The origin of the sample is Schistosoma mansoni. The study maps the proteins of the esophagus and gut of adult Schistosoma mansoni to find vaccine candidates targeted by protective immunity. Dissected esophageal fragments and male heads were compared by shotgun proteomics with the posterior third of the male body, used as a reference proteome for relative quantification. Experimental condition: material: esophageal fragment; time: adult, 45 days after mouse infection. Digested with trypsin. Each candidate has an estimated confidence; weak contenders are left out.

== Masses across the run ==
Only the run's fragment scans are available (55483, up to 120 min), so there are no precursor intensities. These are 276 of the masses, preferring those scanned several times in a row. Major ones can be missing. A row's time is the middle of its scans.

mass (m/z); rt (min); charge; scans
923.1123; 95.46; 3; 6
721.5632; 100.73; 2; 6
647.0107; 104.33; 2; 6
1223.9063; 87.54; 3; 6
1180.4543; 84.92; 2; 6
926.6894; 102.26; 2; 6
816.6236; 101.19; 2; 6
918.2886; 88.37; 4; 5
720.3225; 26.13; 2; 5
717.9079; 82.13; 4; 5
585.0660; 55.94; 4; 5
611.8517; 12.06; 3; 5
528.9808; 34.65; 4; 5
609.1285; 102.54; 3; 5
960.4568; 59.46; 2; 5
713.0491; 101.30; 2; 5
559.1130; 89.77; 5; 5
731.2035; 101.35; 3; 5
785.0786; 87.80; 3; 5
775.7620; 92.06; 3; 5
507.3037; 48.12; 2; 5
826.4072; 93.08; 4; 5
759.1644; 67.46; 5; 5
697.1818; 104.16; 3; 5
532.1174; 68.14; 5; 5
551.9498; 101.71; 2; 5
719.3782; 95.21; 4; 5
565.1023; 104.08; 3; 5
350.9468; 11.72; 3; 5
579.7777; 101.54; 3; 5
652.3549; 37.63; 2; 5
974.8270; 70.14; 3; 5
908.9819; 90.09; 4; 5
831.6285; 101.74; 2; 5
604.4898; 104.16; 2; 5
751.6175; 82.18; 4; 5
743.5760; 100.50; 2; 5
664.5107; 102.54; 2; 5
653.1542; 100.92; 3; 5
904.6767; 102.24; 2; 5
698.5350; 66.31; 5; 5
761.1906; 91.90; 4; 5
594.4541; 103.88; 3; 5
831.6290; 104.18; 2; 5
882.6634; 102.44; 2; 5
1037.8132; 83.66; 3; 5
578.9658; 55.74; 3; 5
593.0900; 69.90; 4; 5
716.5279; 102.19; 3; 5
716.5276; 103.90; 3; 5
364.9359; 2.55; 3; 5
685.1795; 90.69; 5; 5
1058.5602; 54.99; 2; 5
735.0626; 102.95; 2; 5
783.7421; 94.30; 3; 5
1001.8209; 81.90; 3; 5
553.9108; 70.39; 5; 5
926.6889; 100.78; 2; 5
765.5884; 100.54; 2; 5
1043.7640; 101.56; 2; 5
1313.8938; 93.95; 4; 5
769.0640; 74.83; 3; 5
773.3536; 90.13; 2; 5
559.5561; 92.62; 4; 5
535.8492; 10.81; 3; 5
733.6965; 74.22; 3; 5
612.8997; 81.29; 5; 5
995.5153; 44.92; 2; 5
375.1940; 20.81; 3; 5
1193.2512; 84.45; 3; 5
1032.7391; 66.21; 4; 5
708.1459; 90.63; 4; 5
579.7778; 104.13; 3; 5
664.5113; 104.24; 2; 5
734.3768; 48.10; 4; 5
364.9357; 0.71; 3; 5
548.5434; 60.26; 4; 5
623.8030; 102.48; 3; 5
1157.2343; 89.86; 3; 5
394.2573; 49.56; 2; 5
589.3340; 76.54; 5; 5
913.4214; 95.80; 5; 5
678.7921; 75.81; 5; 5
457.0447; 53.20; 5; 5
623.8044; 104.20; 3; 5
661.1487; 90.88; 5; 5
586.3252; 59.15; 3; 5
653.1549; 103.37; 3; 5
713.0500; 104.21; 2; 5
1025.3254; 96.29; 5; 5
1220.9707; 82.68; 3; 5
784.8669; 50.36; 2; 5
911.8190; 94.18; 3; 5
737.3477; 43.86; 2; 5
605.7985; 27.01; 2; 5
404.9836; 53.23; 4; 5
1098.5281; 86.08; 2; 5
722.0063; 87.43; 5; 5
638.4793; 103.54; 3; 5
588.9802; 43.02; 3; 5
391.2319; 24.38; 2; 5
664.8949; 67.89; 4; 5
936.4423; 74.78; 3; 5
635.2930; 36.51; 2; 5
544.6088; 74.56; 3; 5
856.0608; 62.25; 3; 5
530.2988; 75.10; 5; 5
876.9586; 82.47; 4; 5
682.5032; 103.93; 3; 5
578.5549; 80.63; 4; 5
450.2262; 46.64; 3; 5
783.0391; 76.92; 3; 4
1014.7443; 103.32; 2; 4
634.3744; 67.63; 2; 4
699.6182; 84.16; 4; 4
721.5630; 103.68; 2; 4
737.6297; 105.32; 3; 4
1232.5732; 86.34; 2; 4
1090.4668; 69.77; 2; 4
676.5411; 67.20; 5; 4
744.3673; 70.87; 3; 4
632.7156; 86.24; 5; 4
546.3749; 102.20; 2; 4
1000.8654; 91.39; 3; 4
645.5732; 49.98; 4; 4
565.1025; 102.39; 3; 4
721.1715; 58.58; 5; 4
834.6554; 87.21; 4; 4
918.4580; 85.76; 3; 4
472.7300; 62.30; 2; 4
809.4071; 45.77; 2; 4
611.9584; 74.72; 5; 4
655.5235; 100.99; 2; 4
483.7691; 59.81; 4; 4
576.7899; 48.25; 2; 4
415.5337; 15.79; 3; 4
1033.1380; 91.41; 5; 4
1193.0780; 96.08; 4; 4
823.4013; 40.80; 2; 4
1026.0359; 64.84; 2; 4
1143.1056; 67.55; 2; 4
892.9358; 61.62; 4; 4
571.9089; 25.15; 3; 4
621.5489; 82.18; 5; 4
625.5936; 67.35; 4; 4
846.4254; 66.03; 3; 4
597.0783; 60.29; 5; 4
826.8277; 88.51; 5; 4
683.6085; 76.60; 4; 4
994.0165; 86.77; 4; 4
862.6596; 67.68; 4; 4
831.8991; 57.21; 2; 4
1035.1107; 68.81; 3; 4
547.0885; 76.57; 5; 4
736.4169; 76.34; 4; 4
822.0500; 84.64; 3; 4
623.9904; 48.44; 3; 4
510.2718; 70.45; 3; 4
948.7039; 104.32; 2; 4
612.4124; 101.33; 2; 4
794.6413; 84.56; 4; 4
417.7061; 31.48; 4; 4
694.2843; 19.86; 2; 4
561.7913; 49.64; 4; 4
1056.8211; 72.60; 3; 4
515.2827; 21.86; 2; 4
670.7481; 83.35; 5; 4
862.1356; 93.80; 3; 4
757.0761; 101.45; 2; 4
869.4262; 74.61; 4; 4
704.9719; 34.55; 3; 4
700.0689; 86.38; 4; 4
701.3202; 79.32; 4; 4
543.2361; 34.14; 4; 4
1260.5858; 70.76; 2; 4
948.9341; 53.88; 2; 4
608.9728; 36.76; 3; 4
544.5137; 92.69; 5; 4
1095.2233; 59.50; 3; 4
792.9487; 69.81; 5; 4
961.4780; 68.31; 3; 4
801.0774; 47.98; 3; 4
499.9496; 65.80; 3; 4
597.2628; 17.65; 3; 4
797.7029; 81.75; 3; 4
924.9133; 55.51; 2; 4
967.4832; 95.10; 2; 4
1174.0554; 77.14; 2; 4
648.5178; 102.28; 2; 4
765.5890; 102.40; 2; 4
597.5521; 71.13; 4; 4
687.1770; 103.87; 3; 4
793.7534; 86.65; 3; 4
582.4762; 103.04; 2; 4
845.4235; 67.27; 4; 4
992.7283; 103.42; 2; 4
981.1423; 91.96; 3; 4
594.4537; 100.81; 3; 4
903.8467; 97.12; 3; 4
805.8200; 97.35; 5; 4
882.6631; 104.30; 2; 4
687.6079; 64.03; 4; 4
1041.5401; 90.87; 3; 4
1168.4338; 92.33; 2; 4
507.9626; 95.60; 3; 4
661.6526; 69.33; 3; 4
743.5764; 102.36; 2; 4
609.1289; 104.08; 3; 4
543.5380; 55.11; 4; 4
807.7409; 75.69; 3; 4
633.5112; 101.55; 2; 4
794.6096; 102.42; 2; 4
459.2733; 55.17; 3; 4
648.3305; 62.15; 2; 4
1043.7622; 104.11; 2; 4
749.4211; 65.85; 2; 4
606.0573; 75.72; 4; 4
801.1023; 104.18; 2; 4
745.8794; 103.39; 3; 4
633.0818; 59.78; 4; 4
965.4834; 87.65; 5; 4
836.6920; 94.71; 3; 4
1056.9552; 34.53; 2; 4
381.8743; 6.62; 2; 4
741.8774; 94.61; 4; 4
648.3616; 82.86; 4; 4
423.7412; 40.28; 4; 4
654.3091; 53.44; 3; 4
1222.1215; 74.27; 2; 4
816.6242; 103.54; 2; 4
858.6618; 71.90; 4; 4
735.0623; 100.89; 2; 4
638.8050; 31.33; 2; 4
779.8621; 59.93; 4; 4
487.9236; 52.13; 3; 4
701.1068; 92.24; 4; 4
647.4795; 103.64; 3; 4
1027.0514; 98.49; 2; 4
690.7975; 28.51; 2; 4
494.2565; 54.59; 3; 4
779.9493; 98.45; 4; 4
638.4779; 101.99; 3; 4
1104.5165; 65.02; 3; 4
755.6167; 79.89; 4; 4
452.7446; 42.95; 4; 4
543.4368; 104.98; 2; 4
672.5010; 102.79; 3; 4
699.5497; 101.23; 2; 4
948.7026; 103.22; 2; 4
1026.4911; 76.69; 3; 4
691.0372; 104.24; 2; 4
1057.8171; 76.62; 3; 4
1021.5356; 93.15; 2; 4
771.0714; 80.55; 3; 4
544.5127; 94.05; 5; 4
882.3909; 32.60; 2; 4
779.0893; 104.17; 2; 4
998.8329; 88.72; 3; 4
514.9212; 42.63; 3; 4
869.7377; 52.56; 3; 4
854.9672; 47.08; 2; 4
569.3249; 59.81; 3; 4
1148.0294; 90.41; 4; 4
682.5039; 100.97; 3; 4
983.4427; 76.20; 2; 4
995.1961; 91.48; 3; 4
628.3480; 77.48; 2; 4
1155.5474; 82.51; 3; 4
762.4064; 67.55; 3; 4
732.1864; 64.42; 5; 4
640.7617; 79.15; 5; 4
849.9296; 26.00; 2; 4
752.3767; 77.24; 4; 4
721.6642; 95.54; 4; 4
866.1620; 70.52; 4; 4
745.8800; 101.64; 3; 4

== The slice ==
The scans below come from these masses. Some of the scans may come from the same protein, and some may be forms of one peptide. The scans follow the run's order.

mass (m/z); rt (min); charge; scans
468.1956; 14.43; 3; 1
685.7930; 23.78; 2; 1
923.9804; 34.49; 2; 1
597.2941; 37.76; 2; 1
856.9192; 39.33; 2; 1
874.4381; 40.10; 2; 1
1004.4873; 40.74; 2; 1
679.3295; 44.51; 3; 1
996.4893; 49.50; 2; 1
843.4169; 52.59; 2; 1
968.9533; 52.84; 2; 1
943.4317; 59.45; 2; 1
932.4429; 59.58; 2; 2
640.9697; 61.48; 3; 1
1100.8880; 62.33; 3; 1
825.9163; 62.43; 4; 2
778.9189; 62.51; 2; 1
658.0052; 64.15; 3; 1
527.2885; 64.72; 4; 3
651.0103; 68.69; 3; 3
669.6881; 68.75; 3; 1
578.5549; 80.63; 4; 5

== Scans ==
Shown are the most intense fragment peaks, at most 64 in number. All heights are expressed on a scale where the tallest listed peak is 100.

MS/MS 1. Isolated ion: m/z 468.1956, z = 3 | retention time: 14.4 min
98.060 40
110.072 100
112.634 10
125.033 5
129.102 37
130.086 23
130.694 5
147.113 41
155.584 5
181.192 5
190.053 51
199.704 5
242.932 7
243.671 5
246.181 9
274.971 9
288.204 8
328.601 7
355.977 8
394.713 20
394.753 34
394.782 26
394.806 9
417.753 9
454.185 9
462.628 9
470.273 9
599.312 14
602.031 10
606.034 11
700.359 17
Labelled peaks: 147.113 is y1, 246.181 is y2, 470.273 is y4, 599.312 is y5, 700.359 is y6, 190.053 is b1, 129.102 is y1-H2O, 130.086 is y1-NH3, 110.072 is imm(H)
Suggested sequence: (+42.01)-M(+15.99)M(+15.99)NHDTESHVK (99%)
From: Paramyosin (P06198)

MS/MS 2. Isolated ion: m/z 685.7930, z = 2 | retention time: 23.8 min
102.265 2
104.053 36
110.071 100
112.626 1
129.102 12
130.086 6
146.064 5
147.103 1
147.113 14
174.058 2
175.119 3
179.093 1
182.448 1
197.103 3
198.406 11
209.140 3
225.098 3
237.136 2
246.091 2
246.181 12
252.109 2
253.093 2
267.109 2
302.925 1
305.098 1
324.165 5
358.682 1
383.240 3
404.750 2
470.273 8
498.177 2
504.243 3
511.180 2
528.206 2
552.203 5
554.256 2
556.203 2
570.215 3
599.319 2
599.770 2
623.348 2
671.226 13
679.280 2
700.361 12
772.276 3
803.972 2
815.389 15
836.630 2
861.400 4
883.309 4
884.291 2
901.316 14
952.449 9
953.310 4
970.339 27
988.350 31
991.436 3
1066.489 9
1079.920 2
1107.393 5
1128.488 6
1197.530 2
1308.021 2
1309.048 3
Relative to scan 1, this peptide measures about 31.99 Da lighter. Shared peaks include that scan's y1, y2, y4, y5 and y6.
Labelled peaks: 147.113 is y1, 246.181 is y2, 383.240 is y3, 470.273 is y4, 599.319 is y5, 700.361 is y6, 815.389 is y7, 952.449 is y8, 1066.489 is y9, 1197.530 is y10, 174.058 is b1, 305.098 is b2, 556.203 is b4, 671.226 is b5, 772.276 is b6, 901.316 is b7, 988.350 is b8, 129.102 is y1-H2O, 130.086 is y1-NH3, 883.309 is b7-H2O, 884.291 is b7-NH3, 970.339 is b8-H2O, 1107.393 is b9-H2O, 146.064 is a1, 528.206 is a4, 197.103 is internal SH-CO, 209.140 is internal HV-CO, 225.098 is internal SH, 237.136 is internal HV, 246.091 is internal MN, 252.109 is internal NH, 253.093 is internal HD, 324.165 is internal SHV, 498.177 is internal MNHD, 104.053 is imm(M), 110.071 is imm(H)
Suggested sequence: (+42.01)-MMNHDTESHVK (99%)
From: Paramyosin (P06198)

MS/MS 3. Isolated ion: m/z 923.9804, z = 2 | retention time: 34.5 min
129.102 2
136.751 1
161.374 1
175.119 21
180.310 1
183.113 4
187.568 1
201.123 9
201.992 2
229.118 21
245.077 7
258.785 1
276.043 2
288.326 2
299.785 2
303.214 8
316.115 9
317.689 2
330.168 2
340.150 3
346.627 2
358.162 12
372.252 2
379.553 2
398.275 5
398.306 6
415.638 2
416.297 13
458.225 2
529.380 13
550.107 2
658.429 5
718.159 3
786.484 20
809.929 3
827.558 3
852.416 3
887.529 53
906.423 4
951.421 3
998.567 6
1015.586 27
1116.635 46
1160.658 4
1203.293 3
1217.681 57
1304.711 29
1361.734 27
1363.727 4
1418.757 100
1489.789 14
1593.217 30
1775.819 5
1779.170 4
Labelled peaks: 175.119 is y1, 303.214 is y2, 416.297 is y3, 529.380 is y4, 658.429 is y5, 786.484 is y6, 887.529 is y7, 1015.586 is y8, 1116.635 is y9, 1217.681 is y10, 1304.711 is y11, 1361.734 is y12, 1418.757 is y13, 1489.789 is y14, 809.929 is y15^2, 229.118 is b2, 358.162 is b3, 998.567 is y8-NH3, 340.150 is b3-H2O, 201.123 is a2, 330.168 is a3, 245.077 is internal DE, 316.115 is internal DEA
Suggested sequence: LDEAGGSTTQTQELLKR (99%)
From: Paramyosin (P06198)

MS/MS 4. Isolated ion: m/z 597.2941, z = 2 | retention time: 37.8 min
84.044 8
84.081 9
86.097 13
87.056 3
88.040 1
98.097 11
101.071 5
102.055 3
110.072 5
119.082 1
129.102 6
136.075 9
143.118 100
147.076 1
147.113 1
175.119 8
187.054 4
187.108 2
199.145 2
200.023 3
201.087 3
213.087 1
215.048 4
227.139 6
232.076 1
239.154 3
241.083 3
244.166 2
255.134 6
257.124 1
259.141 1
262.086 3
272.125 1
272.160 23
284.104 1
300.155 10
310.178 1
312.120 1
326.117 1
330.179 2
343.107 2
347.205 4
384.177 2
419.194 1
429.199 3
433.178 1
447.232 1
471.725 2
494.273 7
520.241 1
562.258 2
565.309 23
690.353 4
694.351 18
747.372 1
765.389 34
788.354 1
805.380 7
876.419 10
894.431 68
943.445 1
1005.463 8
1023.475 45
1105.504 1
Labelled peaks: 175.119 is y1, 347.205 is y3, 494.273 is y4, 565.309 is y5, 694.351 is y6, 765.389 is y7, 894.431 is y8, 1023.475 is y9, 300.155 is b2, 429.199 is b3, 259.141 is y2-NH3, 330.179 is y3-NH3, 747.372 is y7-H2O, 876.419 is y8-H2O, 1005.463 is y9-H2O, 143.118 is a1, 272.160 is a2, 201.087 is internal EA, 272.125 is internal AEA, 419.194 is internal AEAF, 84.044 is imm(E-H2O), 86.097 is imm(L/I), 102.055 is imm(E)
Suggested sequence: (+57.02)-LEEAEAFATR (85%)
From: a variant or close relative of Paramyosin (P06198)

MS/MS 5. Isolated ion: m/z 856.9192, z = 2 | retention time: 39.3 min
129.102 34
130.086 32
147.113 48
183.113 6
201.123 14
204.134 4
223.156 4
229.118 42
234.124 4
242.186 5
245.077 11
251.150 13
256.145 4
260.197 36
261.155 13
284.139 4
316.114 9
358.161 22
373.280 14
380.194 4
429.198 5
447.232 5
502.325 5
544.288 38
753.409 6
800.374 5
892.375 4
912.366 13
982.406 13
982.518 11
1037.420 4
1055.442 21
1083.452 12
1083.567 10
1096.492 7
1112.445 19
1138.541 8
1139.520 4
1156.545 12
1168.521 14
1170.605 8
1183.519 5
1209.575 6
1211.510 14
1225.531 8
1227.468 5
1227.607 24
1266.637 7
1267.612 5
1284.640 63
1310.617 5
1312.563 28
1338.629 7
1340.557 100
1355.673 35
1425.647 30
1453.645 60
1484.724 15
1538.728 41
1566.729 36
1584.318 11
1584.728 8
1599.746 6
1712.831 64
Labelled peaks: none
Suggested sequence: unassigned

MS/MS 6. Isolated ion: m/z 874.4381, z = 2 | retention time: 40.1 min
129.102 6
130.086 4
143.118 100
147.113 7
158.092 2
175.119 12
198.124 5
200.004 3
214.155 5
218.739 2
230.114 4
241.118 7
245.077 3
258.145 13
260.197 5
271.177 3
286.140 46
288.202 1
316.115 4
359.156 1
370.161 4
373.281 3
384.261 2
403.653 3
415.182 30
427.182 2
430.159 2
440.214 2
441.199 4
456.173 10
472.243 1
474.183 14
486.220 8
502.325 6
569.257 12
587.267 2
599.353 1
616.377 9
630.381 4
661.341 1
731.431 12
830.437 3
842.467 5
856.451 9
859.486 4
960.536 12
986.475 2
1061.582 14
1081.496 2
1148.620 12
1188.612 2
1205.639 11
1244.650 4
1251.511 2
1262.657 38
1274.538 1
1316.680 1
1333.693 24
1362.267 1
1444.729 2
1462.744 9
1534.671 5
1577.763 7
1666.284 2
Labelled peaks: 147.113 is y1, 260.197 is y2, 373.281 is y3, 502.325 is y4, 630.381 is y5, 731.431 is y6, 859.486 is y7, 960.536 is y8, 1061.582 is y9, 1148.620 is y10, 1205.639 is y11, 1262.657 is y12, 1333.693 is y13, 1462.744 is y14, 1577.763 is y15, 286.140 is b2, 415.182 is b3, 486.220 is b4, 129.102 is y1-H2O, 130.086 is y1-NH3, 842.467 is y7-NH3, 1188.612 is y11-NH3, 1244.650 is y12-H2O, 1316.680 is y13-NH3, 1444.729 is y14-H2O, 143.118 is a1, 258.145 is a2, 230.114 is internal TQ, 245.077 is internal DE, 316.115 is internal DEA, 359.156 is internal TQE, 472.243 is internal TQEL
Suggested sequence: (+57.02)-LDEAGGSTTQTQELLK (85%)
From: Paramyosin (P06198)

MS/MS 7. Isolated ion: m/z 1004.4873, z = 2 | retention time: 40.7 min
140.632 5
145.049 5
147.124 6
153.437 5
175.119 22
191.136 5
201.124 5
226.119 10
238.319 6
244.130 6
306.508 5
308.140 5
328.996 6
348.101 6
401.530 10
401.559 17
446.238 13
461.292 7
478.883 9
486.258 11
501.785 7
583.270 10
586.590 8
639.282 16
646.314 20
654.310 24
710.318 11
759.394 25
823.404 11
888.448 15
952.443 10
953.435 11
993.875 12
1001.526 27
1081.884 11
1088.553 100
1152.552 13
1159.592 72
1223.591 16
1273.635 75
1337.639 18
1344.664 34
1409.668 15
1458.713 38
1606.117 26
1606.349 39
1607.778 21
Labelled peaks: 175.119 is y1, 639.282 is y5, 710.318 is y6, 823.404 is y7, 952.443 is y8, 1152.552 is y10, 1223.591 is y11, 1337.639 is y12, 244.130 is b2, 486.258 is b4, 446.238 is y4-CH4SO, 646.314 is y6-CH4SO, 888.448 is y8-CH4SO, 1001.526 is y9-CH4SO, 1159.592 is y11-CH4SO, 1273.635 is y12-CH4SO, 1458.713 is y14-CH4SO, 226.119 is b2-H2O, 583.270 is b5-NH3, 654.310 is b6-NH3
Suggested sequence: KDLENANASLELAETSM(+15.99)R (99%)
From: Paramyosin (P06198)

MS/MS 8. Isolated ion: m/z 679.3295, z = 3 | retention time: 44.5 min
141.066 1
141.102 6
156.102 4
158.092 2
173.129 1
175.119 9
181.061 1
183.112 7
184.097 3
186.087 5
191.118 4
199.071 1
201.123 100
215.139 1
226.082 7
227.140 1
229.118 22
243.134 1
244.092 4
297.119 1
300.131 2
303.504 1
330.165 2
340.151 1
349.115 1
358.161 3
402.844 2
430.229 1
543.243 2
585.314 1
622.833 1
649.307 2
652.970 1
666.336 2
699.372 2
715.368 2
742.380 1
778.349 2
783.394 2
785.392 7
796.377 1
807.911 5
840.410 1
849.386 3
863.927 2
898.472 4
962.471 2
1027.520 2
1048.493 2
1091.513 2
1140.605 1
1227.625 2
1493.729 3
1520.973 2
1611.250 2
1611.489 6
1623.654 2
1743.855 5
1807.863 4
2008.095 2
Labelled peaks: 175.119 is y1, 666.336 is y5, 1493.729 is y13, 1807.863 is y16, 229.118 is b2, 358.161 is b3, 543.243 is b5, 158.092 is y1-NH3, 649.307 is y5-NH3, 778.349 is y6-NH3, 849.386 is y7-NH3, 962.471 is y8-NH3, 1091.513 is y9-NH3, 1743.855 is y16-CH4SO, 340.151 is b3-H2O, 201.123 is a2, 330.165 is a3, 186.087 is internal NA, 215.139 is internal LE-CO, 226.082 is internal EN-H2O, 243.134 is internal LE, 244.092 is internal EN, 300.131 is internal NAN
Suggested sequence: DLENANASLELAETSM(+15.99)RR (85%)
From: Paramyosin (P06198)

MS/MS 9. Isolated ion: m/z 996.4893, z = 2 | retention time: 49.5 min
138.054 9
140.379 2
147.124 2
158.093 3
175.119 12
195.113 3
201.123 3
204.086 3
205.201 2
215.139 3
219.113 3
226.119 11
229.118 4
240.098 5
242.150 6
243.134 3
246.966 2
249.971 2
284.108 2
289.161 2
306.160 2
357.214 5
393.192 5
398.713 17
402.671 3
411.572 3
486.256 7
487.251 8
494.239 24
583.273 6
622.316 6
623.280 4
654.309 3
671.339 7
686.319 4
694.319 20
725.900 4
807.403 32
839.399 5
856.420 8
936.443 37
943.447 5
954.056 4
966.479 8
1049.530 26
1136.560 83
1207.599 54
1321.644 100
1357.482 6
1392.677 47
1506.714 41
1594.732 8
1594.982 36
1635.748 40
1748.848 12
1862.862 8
Compared with scan 7, this peptide measures about 16.00 Da lighter. Recurring here: scan 7's b4 and y1. Shifted by that mass: scan 7's y5 to 623.280, y6 to 694.319, y7 to 807.403, y8 to 936.443, y10 to 1136.560.
Labelled peaks: 175.119 is y1, 306.160 is y2, 393.192 is y3, 494.239 is y4, 623.280 is y5, 694.319 is y6, 807.403 is y7, 936.443 is y8, 1049.530 is y9, 1136.560 is y10, 1207.599 is y11, 1321.644 is y12, 1392.677 is y13, 1506.714 is y14, 1748.848 is y16, 357.214 is b3, 486.256 is b4, 671.339 is b6, 856.420 is b8, 943.447 is b9, 158.093 is y1-NH3, 226.119 is b2-H2O, 583.273 is b5-NH3, 654.309 is b6-NH3, 201.123 is internal SL, 215.139 is internal LE-CO, 229.118 is internal DL, 243.134 is internal LE
Suggested sequence: KDLENANASLELAETSMR (99%)
From: Paramyosin (P06198)

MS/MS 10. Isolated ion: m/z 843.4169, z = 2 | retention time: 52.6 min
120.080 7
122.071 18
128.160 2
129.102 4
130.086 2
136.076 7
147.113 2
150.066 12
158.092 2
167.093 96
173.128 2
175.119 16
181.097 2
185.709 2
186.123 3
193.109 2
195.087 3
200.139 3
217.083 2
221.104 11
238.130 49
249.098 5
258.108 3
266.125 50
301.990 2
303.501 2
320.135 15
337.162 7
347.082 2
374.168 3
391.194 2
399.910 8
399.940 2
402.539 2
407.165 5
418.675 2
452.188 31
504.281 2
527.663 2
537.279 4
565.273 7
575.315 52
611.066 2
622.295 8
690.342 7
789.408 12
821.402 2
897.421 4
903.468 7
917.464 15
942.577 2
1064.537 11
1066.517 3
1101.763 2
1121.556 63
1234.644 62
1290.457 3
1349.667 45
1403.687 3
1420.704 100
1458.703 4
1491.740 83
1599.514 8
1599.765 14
Labelled peaks: 175.119 is y1, 391.194 is y3, 504.281 is y4, 575.315 is y5, 690.342 is y6, 789.408 is y7, 917.464 is y8, 1064.537 is y9, 1121.556 is y10, 1234.644 is y11, 1349.667 is y12, 1420.704 is y13, 1491.740 is y14, 195.087 is b1, 266.125 is b2, 337.162 is b3, 452.188 is b4, 565.273 is b5, 622.295 is b6, 897.421 is b8, 158.092 is y1-NH3, 374.168 is y3-NH3, 1403.687 is y13-NH3, 167.093 is a1, 238.130 is a2, 537.279 is a5, 217.083 is internal SE, 258.108 is internal AAD, 120.080 is imm(F)
Suggested sequence: (+57.02)-HAADLGFQVDALSER (60%); H(+57.02)AADLGFQVDALSER (30%)
Same sequence; the site is what is uncertain.
From: Paramyosin (P06198)

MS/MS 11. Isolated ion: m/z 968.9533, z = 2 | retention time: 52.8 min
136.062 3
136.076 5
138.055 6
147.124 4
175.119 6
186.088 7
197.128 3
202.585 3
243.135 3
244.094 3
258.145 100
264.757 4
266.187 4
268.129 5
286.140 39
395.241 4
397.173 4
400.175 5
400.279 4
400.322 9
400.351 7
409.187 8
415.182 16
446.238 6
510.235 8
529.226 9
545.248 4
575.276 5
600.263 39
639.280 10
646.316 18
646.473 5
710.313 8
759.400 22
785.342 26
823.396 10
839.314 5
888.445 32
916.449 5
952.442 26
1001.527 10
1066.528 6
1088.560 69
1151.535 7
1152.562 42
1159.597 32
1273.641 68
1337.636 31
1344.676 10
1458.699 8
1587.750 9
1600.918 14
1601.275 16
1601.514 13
Compared with scan 7, the neutral mass is about 71.07 Da lighter. The peaks in common include scan 7's y1, y5, y6, y7, y8, y10 and y12. Shifted by that mass: scan 7's b4 to 415.182 (b3 here).
Labelled peaks: 175.119 is y1, 409.187 is y3, 510.235 is y4, 639.280 is y5, 710.313 is y6, 823.396 is y7, 952.442 is y8, 1152.562 is y10, 1337.636 is y12, 286.140 is b2, 415.182 is b3, 529.226 is b4, 600.263 is b5, 785.342 is b7, 446.238 is y4-CH4SO, 575.276 is y5-CH4SO, 646.316 is y6-CH4SO, 759.400 is y7-CH4SO, 888.445 is y8-CH4SO, 1001.527 is y9-CH4SO, 1088.560 is y10-CH4SO, 1159.597 is y11-CH4SO, 1273.641 is y12-CH4SO, 1344.676 is y13-CH4SO, 268.129 is b2-H2O, 397.173 is b3-H2O, 258.145 is a2, 186.088 is internal NA, 243.135 is internal LE, 244.094 is internal EN
Suggested sequence: (+57.02)-DLENANASLELAETSM(+15.99)R (70%)
From: Paramyosin (P06198), if the peptide is right

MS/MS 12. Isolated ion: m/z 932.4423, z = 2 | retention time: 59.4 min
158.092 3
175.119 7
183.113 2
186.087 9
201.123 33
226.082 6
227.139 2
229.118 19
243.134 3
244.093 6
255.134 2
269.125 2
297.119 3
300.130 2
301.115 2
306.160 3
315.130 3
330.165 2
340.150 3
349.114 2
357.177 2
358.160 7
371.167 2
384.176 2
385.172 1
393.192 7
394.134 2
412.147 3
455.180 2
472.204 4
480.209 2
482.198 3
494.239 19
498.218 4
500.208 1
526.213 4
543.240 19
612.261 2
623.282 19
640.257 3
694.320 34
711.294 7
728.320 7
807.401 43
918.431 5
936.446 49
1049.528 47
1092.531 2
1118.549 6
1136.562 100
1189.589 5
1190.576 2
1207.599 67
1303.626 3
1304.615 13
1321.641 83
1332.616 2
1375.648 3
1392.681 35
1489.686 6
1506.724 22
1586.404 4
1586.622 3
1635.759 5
Relative to scan 9, this peptide measures about 128.09 Da lighter. Recurring here: that scan's y7, y8, y9, y10, y11, y12, y13 and y14. Shifted by that mass: that scan's b3 to 229.118 (b2 here), b4 to 358.160 (b3 here), b6 to 543.240 (b5 here), b8 to 728.320 (b7 here).
Labelled peaks: 175.119 is y1, 306.160 is y2, 393.192 is y3, 494.239 is y4, 623.282 is y5, 694.320 is y6, 807.401 is y7, 936.446 is y8, 1049.528 is y9, 1136.562 is y10, 1207.599 is y11, 1321.641 is y12, 1392.681 is y13, 1506.724 is y14, 1635.759 is y15, 229.118 is b2, 358.160 is b3, 472.204 is b4, 543.240 is b5, 728.320 is b7, 158.092 is y1-NH3, 918.431 is y8-H2O, 1118.549 is y10-H2O, 1189.589 is y11-H2O, 1190.576 is y11-NH3, 1303.626 is y12-H2O, 1304.615 is y12-NH3, 1375.648 is y13-NH3, 1489.686 is y14-NH3, 340.150 is b3-H2O, 455.180 is b4-NH3, 526.213 is b5-NH3, 640.257 is b6-NH3, 711.294 is b7-NH3, 201.123 is a2, 330.165 is a3, 186.087 is internal NA, 226.082 is internal EN-H2O, 243.134 is internal LE, 244.093 is internal EN, 297.119 is internal ENA-H2O, 300.130 is internal NAN, 315.130 is internal ENA, 357.177 is internal LEN, 371.167 is internal NANA
Suggested sequence: DLENANASLELAETSMR (99%)
From: Paramyosin (P06198)

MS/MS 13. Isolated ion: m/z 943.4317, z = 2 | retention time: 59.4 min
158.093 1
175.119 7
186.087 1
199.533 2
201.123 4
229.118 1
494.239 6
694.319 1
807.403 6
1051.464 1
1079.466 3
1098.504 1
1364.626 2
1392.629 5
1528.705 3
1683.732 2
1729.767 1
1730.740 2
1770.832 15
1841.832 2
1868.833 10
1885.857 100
Labelled peaks: 175.119 is y1, 494.239 is y4, 694.319 is y6, 807.403 is y7, 1528.705 is y14, 1770.832 is y16, 229.118 is b2, 1079.466 is b10, 1392.629 is b13, 158.093 is y1-NH3, 201.123 is a2, 1051.464 is a10, 1364.626 is a13, 1885.857 is precursor
Suggested sequence: DLENANASLELAETSMR with a sodium ion in place of a proton (+21.982 Da) (unlocalised) (40%)
From: Paramyosin (P06198), if the peptide is right

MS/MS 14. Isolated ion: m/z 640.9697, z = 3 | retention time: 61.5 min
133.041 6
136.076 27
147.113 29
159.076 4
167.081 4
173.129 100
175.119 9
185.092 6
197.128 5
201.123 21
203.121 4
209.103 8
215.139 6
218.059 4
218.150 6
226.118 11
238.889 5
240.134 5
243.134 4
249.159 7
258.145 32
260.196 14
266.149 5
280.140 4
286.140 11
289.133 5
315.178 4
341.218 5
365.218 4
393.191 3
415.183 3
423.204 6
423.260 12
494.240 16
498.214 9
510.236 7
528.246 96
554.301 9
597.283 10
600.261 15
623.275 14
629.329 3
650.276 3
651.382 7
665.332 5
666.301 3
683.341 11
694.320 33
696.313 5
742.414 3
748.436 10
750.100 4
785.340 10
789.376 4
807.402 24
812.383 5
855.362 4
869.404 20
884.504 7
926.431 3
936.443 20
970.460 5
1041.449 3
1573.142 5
Against scan 12, this peptide measures about 57.02 Da heavier. Recurring here: that scan's y1, y3, y4, y5, y6, y7 and y8. Shifted by that mass: that scan's b2 to 286.140, b3 to 415.183, b5 to 600.261, b7 to 785.340.
Labelled peaks: 175.119 is y1, 393.191 is y3, 494.240 is y4, 623.275 is y5, 694.320 is y6, 807.402 is y7, 936.443 is y8, 286.140 is b2, 415.183 is b3, 600.261 is b5, 785.340 is b7, 289.133 is y2-NH3, 258.145 is a2
Suggested sequence: (+57.02)-DLENANASLELAETSMR (75%)
From: Paramyosin (P06198), if the peptide is right

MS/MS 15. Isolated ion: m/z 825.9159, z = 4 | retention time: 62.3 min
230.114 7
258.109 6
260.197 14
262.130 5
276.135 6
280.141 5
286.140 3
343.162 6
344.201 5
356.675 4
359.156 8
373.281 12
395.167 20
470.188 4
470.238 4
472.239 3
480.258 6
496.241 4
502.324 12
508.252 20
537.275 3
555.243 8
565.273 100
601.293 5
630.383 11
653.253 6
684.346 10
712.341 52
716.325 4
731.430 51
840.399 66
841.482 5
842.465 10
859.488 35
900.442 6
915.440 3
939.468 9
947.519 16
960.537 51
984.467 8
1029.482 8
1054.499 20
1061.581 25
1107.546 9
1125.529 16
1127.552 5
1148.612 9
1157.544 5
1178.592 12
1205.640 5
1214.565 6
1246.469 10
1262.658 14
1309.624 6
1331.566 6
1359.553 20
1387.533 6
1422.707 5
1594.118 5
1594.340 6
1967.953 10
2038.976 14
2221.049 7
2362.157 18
Compared with scan 6, the neutral mass is about 1552.77 Da heavier. Shared peaks include that scan's y5, y6, y7, y8, y9, y10, y11 and y12. Shifted by that mass: scan 6's b3 to 1967.953 (b18 here), b4 to 2038.976 (b19 here).
Labelled peaks: 260.197 is y2, 373.281 is y3, 502.324 is y4, 630.383 is y5, 731.430 is y6, 859.488 is y7, 960.537 is y8, 1061.581 is y9, 1148.612 is y10, 1205.640 is y11, 1262.658 is y12, 2362.157 is y22, 280.141 is b3, 395.167 is b4, 508.252 is b5, 565.273 is b6, 712.341 is b7, 356.675 is b7^2, 840.399 is b8, 939.468 is b9, 470.238 is b9^2, 1054.499 is b10, 1125.529 is b11, 1967.953 is b18, 2038.976 is b19, 841.482 is y7-H2O, 842.465 is y7-NH3, 262.130 is b3-H2O, 480.258 is a5, 537.275 is a6, 684.346 is a7, 230.114 is internal TQ, 258.109 is internal QE, 276.135 is internal FQ, 286.140 is internal DLG, 343.162 is internal QVD, 359.156 is internal TQE, 472.239 is internal TQEL
Suggested sequence: HAADLGFQVDALSERLDEAGGSTTQTQELLK (99%)
From: Paramyosin (P06198)

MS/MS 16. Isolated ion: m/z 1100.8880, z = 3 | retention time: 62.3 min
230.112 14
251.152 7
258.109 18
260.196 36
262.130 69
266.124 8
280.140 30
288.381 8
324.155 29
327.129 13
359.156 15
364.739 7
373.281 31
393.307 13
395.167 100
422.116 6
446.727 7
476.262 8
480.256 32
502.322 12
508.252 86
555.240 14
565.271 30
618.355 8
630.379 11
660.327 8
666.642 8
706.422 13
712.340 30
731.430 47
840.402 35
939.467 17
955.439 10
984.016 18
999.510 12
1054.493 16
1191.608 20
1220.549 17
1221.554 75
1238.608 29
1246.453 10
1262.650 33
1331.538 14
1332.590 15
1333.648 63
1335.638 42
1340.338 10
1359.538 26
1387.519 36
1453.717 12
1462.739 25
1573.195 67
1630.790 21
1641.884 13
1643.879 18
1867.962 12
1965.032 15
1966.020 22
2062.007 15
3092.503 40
Same neutral mass as scan 15, at another charge and at about the same time. The peaks in common include scan 15's b9, b10, y2, y3, y4, y5, y6 and y12.
Labelled peaks: 260.196 is y2, 373.281 is y3, 502.322 is y4, 630.379 is y5, 731.430 is y6, 1262.650 is y12, 1462.739 is y14, 3092.503 is y29, 280.140 is b3, 395.167 is b4, 508.252 is b5, 565.271 is b6, 712.340 is b7, 840.402 is b8, 939.467 is b9, 1054.493 is b10, 1238.608 is b12, 262.130 is b3-H2O, 480.256 is a5, 230.112 is internal TQ, 258.109 is internal QE, 359.156 is internal TQE
Suggested sequence: HAADLGFQVDALSERLDEAGGSTTQTQELLK (99%)
From: Paramyosin (P06198)

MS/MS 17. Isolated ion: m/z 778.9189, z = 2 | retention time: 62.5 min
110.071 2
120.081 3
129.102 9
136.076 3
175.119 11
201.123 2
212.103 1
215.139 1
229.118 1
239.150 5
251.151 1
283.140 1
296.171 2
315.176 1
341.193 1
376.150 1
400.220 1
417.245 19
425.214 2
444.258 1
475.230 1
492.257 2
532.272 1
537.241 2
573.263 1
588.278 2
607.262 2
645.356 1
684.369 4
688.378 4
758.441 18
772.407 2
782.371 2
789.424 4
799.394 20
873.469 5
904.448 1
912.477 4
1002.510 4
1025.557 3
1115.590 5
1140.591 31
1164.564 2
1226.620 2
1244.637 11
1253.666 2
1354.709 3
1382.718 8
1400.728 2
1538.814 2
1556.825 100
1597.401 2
Labelled peaks: 175.119 is y1, 417.245 is y3, 532.272 is y4, 645.356 is y5, 758.441 is y6, 873.469 is y7, 1002.510 is y8, 1115.590 is y9, 1244.637 is y10, 1400.728 is y11, 684.369 is b5, 799.394 is b6, 912.477 is b7, 1025.557 is b8, 1140.591 is b9, 1253.666 is b10, 1382.718 is b11, 400.220 is y3-NH3, 1226.620 is y10-H2O, 296.171 is b2-NH3, 425.214 is b3-NH3, 782.371 is b6-NH3, 129.102 is a1, 1556.825 is precursor, 201.123 is internal DL-CO, 229.118 is internal DL
Suggested sequence: (+57.02)-VRELEDLLDLER (85%)
From: Paramyosin (P06198)

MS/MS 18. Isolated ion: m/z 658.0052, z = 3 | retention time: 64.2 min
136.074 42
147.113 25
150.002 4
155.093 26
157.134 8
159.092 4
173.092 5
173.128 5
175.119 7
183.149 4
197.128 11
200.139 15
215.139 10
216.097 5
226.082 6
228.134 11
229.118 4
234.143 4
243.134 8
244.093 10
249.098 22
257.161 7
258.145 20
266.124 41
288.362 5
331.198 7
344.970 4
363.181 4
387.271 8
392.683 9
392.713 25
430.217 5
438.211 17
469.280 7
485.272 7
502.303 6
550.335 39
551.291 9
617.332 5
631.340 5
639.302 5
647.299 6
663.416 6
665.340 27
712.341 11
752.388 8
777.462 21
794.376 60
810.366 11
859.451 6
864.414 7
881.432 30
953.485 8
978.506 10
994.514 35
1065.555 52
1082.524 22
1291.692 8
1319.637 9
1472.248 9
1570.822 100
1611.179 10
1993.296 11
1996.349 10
Labelled peaks: 147.113 is y1, 502.303 is y4, 752.388 is y6, 881.432 is y7, 994.514 is y8, 1065.555 is y9, 266.124 is b2, 438.211 is b4, 551.291 is b5, 665.340 is b6, 794.376 is b7, 978.506 is b9, 257.161 is y2-H2O, 258.145 is y2-NH3, 485.272 is y4-NH3, 864.414 is y7-NH3, 249.098 is b2-NH3
Suggested sequence: HQTALNELALEVENLQK with a sodium ion in place of a proton (+21.982 Da) (unlocalised) (90%)
From: Paramyosin (P06198)

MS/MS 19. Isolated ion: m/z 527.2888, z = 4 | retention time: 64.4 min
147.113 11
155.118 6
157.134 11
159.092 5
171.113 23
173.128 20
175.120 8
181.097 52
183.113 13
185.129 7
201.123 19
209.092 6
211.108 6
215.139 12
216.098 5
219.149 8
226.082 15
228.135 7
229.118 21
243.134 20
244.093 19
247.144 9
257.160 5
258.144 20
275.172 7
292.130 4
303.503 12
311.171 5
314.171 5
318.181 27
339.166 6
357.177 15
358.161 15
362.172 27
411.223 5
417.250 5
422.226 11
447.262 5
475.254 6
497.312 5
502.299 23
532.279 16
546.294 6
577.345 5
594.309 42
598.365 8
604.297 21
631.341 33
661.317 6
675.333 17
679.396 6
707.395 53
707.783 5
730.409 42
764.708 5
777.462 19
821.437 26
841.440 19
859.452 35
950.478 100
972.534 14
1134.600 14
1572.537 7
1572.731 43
Labelled peaks: 147.113 is y1, 275.172 is y2, 502.299 is y4, 631.341 is y5, 730.409 is y6, 859.452 is y7, 972.534 is y8, 422.226 is b3, 594.309 is b5, 707.395 is b6, 821.437 is b7, 411.223 is b7^2, 950.478 is b8, 1134.600 is b10, 257.160 is y2-H2O, 258.144 is y2-NH3, 841.440 is y7-H2O, 679.396 is a6, 157.134 is internal AL-CO, 185.129 is internal AL, 201.123 is internal EV-CO, 211.108 is internal EV-H2O, 215.139 is internal EL-CO, 216.098 is internal NE-CO, 226.082 is internal NE-H2O, 228.135 is internal LN, 229.118 is internal EV, 243.134 is internal EL, 244.093 is internal NE, 314.171 is internal ELA, 339.166 is internal LNE-H2O, 357.177 is internal LNE, 358.161 is internal EVE
Suggested sequence: RHQTALNELALEVENLQK (99%)
From: Paramyosin (P06198)

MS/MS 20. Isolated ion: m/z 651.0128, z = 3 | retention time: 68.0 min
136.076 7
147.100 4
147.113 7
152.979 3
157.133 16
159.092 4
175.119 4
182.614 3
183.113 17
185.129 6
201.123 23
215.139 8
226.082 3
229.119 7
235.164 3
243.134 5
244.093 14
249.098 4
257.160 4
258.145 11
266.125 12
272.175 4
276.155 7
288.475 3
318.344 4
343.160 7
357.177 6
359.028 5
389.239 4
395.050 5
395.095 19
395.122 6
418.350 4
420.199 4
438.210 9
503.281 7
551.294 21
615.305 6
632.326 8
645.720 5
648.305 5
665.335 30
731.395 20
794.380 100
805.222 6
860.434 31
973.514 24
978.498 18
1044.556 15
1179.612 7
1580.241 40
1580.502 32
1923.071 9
Against scan 18, the neutral mass is about 20.98 Da lighter. Shared peaks include scan 18's b2, b4, b5, b6, b7, b9 and y1. Shifted by that mass: that scan's y6 to 731.395, y9 to 1044.556.
Labelled peaks: 147.113 is y1, 276.155 is y2, 389.239 is y3, 503.281 is y4, 632.326 is y5, 731.395 is y6, 860.434 is y7, 973.514 is y8, 1044.556 is y9, 266.125 is b2, 438.210 is b4, 551.294 is b5, 665.335 is b6, 794.380 is b7, 978.498 is b9, 258.145 is y2-H2O, 615.305 is y5-NH3, 249.098 is b2-NH3, 420.199 is b4-H2O, 648.305 is b6-NH3, 157.133 is internal AL-CO, 185.129 is internal AL, 201.123 is internal EV-CO, 215.139 is internal EL-CO, 226.082 is internal NE-H2O, 229.119 is internal EV, 243.134 is internal EL, 244.093 is internal NE, 343.160 is internal VEN, 357.177 is internal LNE
Suggested sequence: HQTALNELALEVENLQ(+0.98)K (90%); HQTALNELALEVEN(+0.98)LQK (5%)
Same sequence; the site is what is uncertain.
From: Paramyosin (P06198)

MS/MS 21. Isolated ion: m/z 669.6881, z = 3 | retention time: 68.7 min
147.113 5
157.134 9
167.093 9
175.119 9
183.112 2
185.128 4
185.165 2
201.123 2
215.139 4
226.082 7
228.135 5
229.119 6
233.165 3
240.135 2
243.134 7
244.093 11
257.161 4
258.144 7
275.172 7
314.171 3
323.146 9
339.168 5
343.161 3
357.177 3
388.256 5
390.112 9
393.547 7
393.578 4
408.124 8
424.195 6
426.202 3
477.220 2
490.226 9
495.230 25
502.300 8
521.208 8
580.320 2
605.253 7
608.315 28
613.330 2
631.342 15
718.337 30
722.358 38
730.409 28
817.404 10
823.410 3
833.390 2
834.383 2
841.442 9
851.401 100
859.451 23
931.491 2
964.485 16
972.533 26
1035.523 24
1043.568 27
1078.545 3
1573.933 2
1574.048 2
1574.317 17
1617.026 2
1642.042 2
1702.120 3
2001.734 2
Relative to scan 19, the neutral mass is about 99.08 Da lighter. Shared peaks include scan 19's y1, y2, y4, y5, y6, y7 and y8. Moved by the same mass: scan 19's b3 to 323.146 (b2 here), b5 to 495.230 (b4 here), b6 to 608.315 (b5 here), b7 to 722.358 (b6 here), b8 to 851.401 (b7 here).
Labelled peaks: 147.113 is y1, 275.172 is y2, 388.256 is y3, 502.300 is y4, 631.342 is y5, 730.409 is y6, 859.451 is y7, 972.533 is y8, 1043.568 is y9, 323.146 is b2, 424.195 is b3, 495.230 is b4, 608.315 is b5, 722.358 is b6, 851.401 is b7, 426.202 is b7^2, 964.485 is b8, 1035.523 is b9, 257.161 is y2-H2O, 258.144 is y2-NH3, 613.330 is y5-H2O, 841.442 is y7-H2O, 477.220 is b4-H2O, 833.390 is b7-H2O, 834.383 is b7-NH3, 167.093 is a1, 580.320 is a5, 823.410 is a7, 157.134 is internal AL-CO, 185.128 is internal AL, 201.123 is internal EV-CO, 215.139 is internal EL-CO, 226.082 is internal NE-H2O, 228.135 is internal LN, 229.119 is internal EV, 243.134 is internal EL, 244.093 is internal NE, 314.171 is internal ELA, 339.168 is internal LNE-H2O, 343.161 is internal VEN, 357.177 is internal LNE
Suggested sequence: (+57.02)-HQTALNELALEVENLQK (65%); H(+57.02)QTALNELALEVENLQK (10%)
Same sequence; the site is what is uncertain.
From: Paramyosin (P06198), if the peptide is right

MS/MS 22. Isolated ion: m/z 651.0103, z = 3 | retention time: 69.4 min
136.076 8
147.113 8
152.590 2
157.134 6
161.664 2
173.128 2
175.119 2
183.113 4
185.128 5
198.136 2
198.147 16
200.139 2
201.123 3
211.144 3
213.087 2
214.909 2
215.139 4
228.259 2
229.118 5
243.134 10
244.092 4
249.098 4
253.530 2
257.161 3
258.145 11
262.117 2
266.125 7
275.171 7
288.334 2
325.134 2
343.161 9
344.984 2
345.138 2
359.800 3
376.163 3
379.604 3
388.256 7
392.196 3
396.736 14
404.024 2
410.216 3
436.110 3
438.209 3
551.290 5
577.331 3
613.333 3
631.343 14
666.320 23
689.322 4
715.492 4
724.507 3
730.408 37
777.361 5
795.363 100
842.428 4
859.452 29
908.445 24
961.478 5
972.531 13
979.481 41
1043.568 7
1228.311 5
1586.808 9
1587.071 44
Same precursor as scan 20. A modification may sit on another residue here, which would move the fragments between the two sites. The peaks in common include scan 20's b2, b4, b5 and y1.
Labelled peaks: 147.113 is y1, 275.171 is y2, 388.256 is y3, 631.343 is y5, 730.408 is y6, 859.452 is y7, 972.531 is y8, 1043.568 is y9, 266.125 is b2, 438.209 is b4, 551.290 is b5, 666.320 is b6, 795.363 is b7, 908.445 is b8, 979.481 is b9, 257.161 is y2-H2O, 258.145 is y2-NH3, 613.333 is y5-H2O, 842.428 is y7-NH3, 249.098 is b2-NH3, 777.361 is b7-H2O, 961.478 is b9-H2O, 410.216 is a4, 157.134 is internal AL-CO, 185.128 is internal AL, 201.123 is internal LN(+0.98)-CO, 215.139 is internal EL-CO, 229.118 is internal LN(+0.98), 243.134 is internal EL, 244.092 is internal EN, 343.161 is internal VEN
Suggested sequence: HQTALN(+0.98)ELALEVENLQK (99%)
From: Paramyosin (P06198)

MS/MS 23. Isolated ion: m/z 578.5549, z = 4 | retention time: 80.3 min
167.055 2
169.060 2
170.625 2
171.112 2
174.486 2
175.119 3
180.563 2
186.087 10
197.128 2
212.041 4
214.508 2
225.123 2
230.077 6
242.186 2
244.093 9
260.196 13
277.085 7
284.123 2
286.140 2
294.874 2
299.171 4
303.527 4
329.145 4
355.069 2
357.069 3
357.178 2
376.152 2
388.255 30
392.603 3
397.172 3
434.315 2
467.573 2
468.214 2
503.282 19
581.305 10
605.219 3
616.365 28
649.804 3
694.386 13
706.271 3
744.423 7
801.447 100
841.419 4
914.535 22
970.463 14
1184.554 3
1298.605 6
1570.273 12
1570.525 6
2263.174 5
Labelled peaks: 260.196 is y2, 388.255 is y4, 503.282 is y5, 616.365 is y6, 744.423 is y7, 801.447 is y8, 914.535 is y9, 468.214 is b4, 581.305 is b5, 694.386 is b6, 841.419 is b7, 970.463 is b8, 357.178 is b9^3, 1184.554 is b10, 1298.605 is b11, 649.804 is b11^2, 242.186 is y2-H2O, 171.112 is internal LG, 186.087 is internal GQ, 230.077 is internal DN, 244.093 is internal DGA, 277.085 is internal M(+15.99)E, 286.140 is internal LDG, 299.171 is internal LGQ, 329.145 is internal VDN, 376.152 is internal M(+15.99)EV
Suggested sequence: DKSHLIM(+15.99)EVDNVLGQLDGALK (99%)
From: Paramyosin (P06198)

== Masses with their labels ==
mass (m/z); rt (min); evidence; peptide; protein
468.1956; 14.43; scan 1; (+42.01)-M(+15.99)M(+15.99)NHDTESHVK; Paramyosin (P06198)
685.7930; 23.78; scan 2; (+42.01)-MMNHDTESHVK; Paramyosin (P06198)
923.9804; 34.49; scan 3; LDEAGGSTTQTQELLKR; Paramyosin (P06198)
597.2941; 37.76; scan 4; (+57.02)-LEEAEAFATR; a variant or close relative of Paramyosin (P06198)
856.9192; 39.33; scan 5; unknown; -
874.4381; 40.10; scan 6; (+57.02)-LDEAGGSTTQTQELLK; Paramyosin (P06198)
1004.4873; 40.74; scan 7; KDLENANASLELAETSM(+15.99)R; Paramyosin (P06198)
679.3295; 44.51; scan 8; DLENANASLELAETSM(+15.99)RR; Paramyosin (P06198)
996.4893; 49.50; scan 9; KDLENANASLELAETSMR; Paramyosin (P06198)
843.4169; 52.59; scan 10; (+57.02)-HAADLGFQVDALSER (site uncertain); Paramyosin (P06198)
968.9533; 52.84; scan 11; (+57.02)-DLENANASLELAETSM(+15.99)R (uncertain); Paramyosin (P06198), if the peptide is right
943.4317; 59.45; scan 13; DLENANASLELAETSMR with a sodium ion in place of a proton (+21.982 Da); the site is not settled (only a guess); Paramyosin (P06198), if the peptide is right
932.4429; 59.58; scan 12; DLENANASLELAETSMR; Paramyosin (P06198)
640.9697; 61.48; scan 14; (+57.02)-DLENANASLELAETSMR (uncertain); Paramyosin (P06198), if the peptide is right
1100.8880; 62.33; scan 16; HAADLGFQVDALSERLDEAGGSTTQTQELLK; Paramyosin (P06198)
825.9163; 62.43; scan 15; HAADLGFQVDALSERLDEAGGSTTQTQELLK; Paramyosin (P06198)
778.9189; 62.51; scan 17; (+57.02)-VRELEDLLDLER; Paramyosin (P06198)
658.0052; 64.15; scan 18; HQTALNELALEVENLQK and a sodium ion in place of a proton (+21.982 Da), position not fixed by the fragments; Paramyosin (P06198)
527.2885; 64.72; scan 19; RHQTALNELALEVENLQK; Paramyosin (P06198)
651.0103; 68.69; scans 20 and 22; HQTALN(+0.98)ELALEVENLQK; Paramyosin (P06198)
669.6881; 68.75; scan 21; (+57.02)-HQTALNELALEVENLQK (uncertain); Paramyosin (P06198), if the peptide is right
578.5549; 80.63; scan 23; DKSHLIM(+15.99)EVDNVLGQLDGALK; Paramyosin (P06198)

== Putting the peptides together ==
- Scans 1, 2, 3, 4, 6, 7, 8, 9, 10, 12, 15, 16, 17, 18, 19, 20, 22 and 23: 13 peptides of Paramyosin (P06198) or of its close relatives. Scans 11, 13, 14 and 21 may belong here too.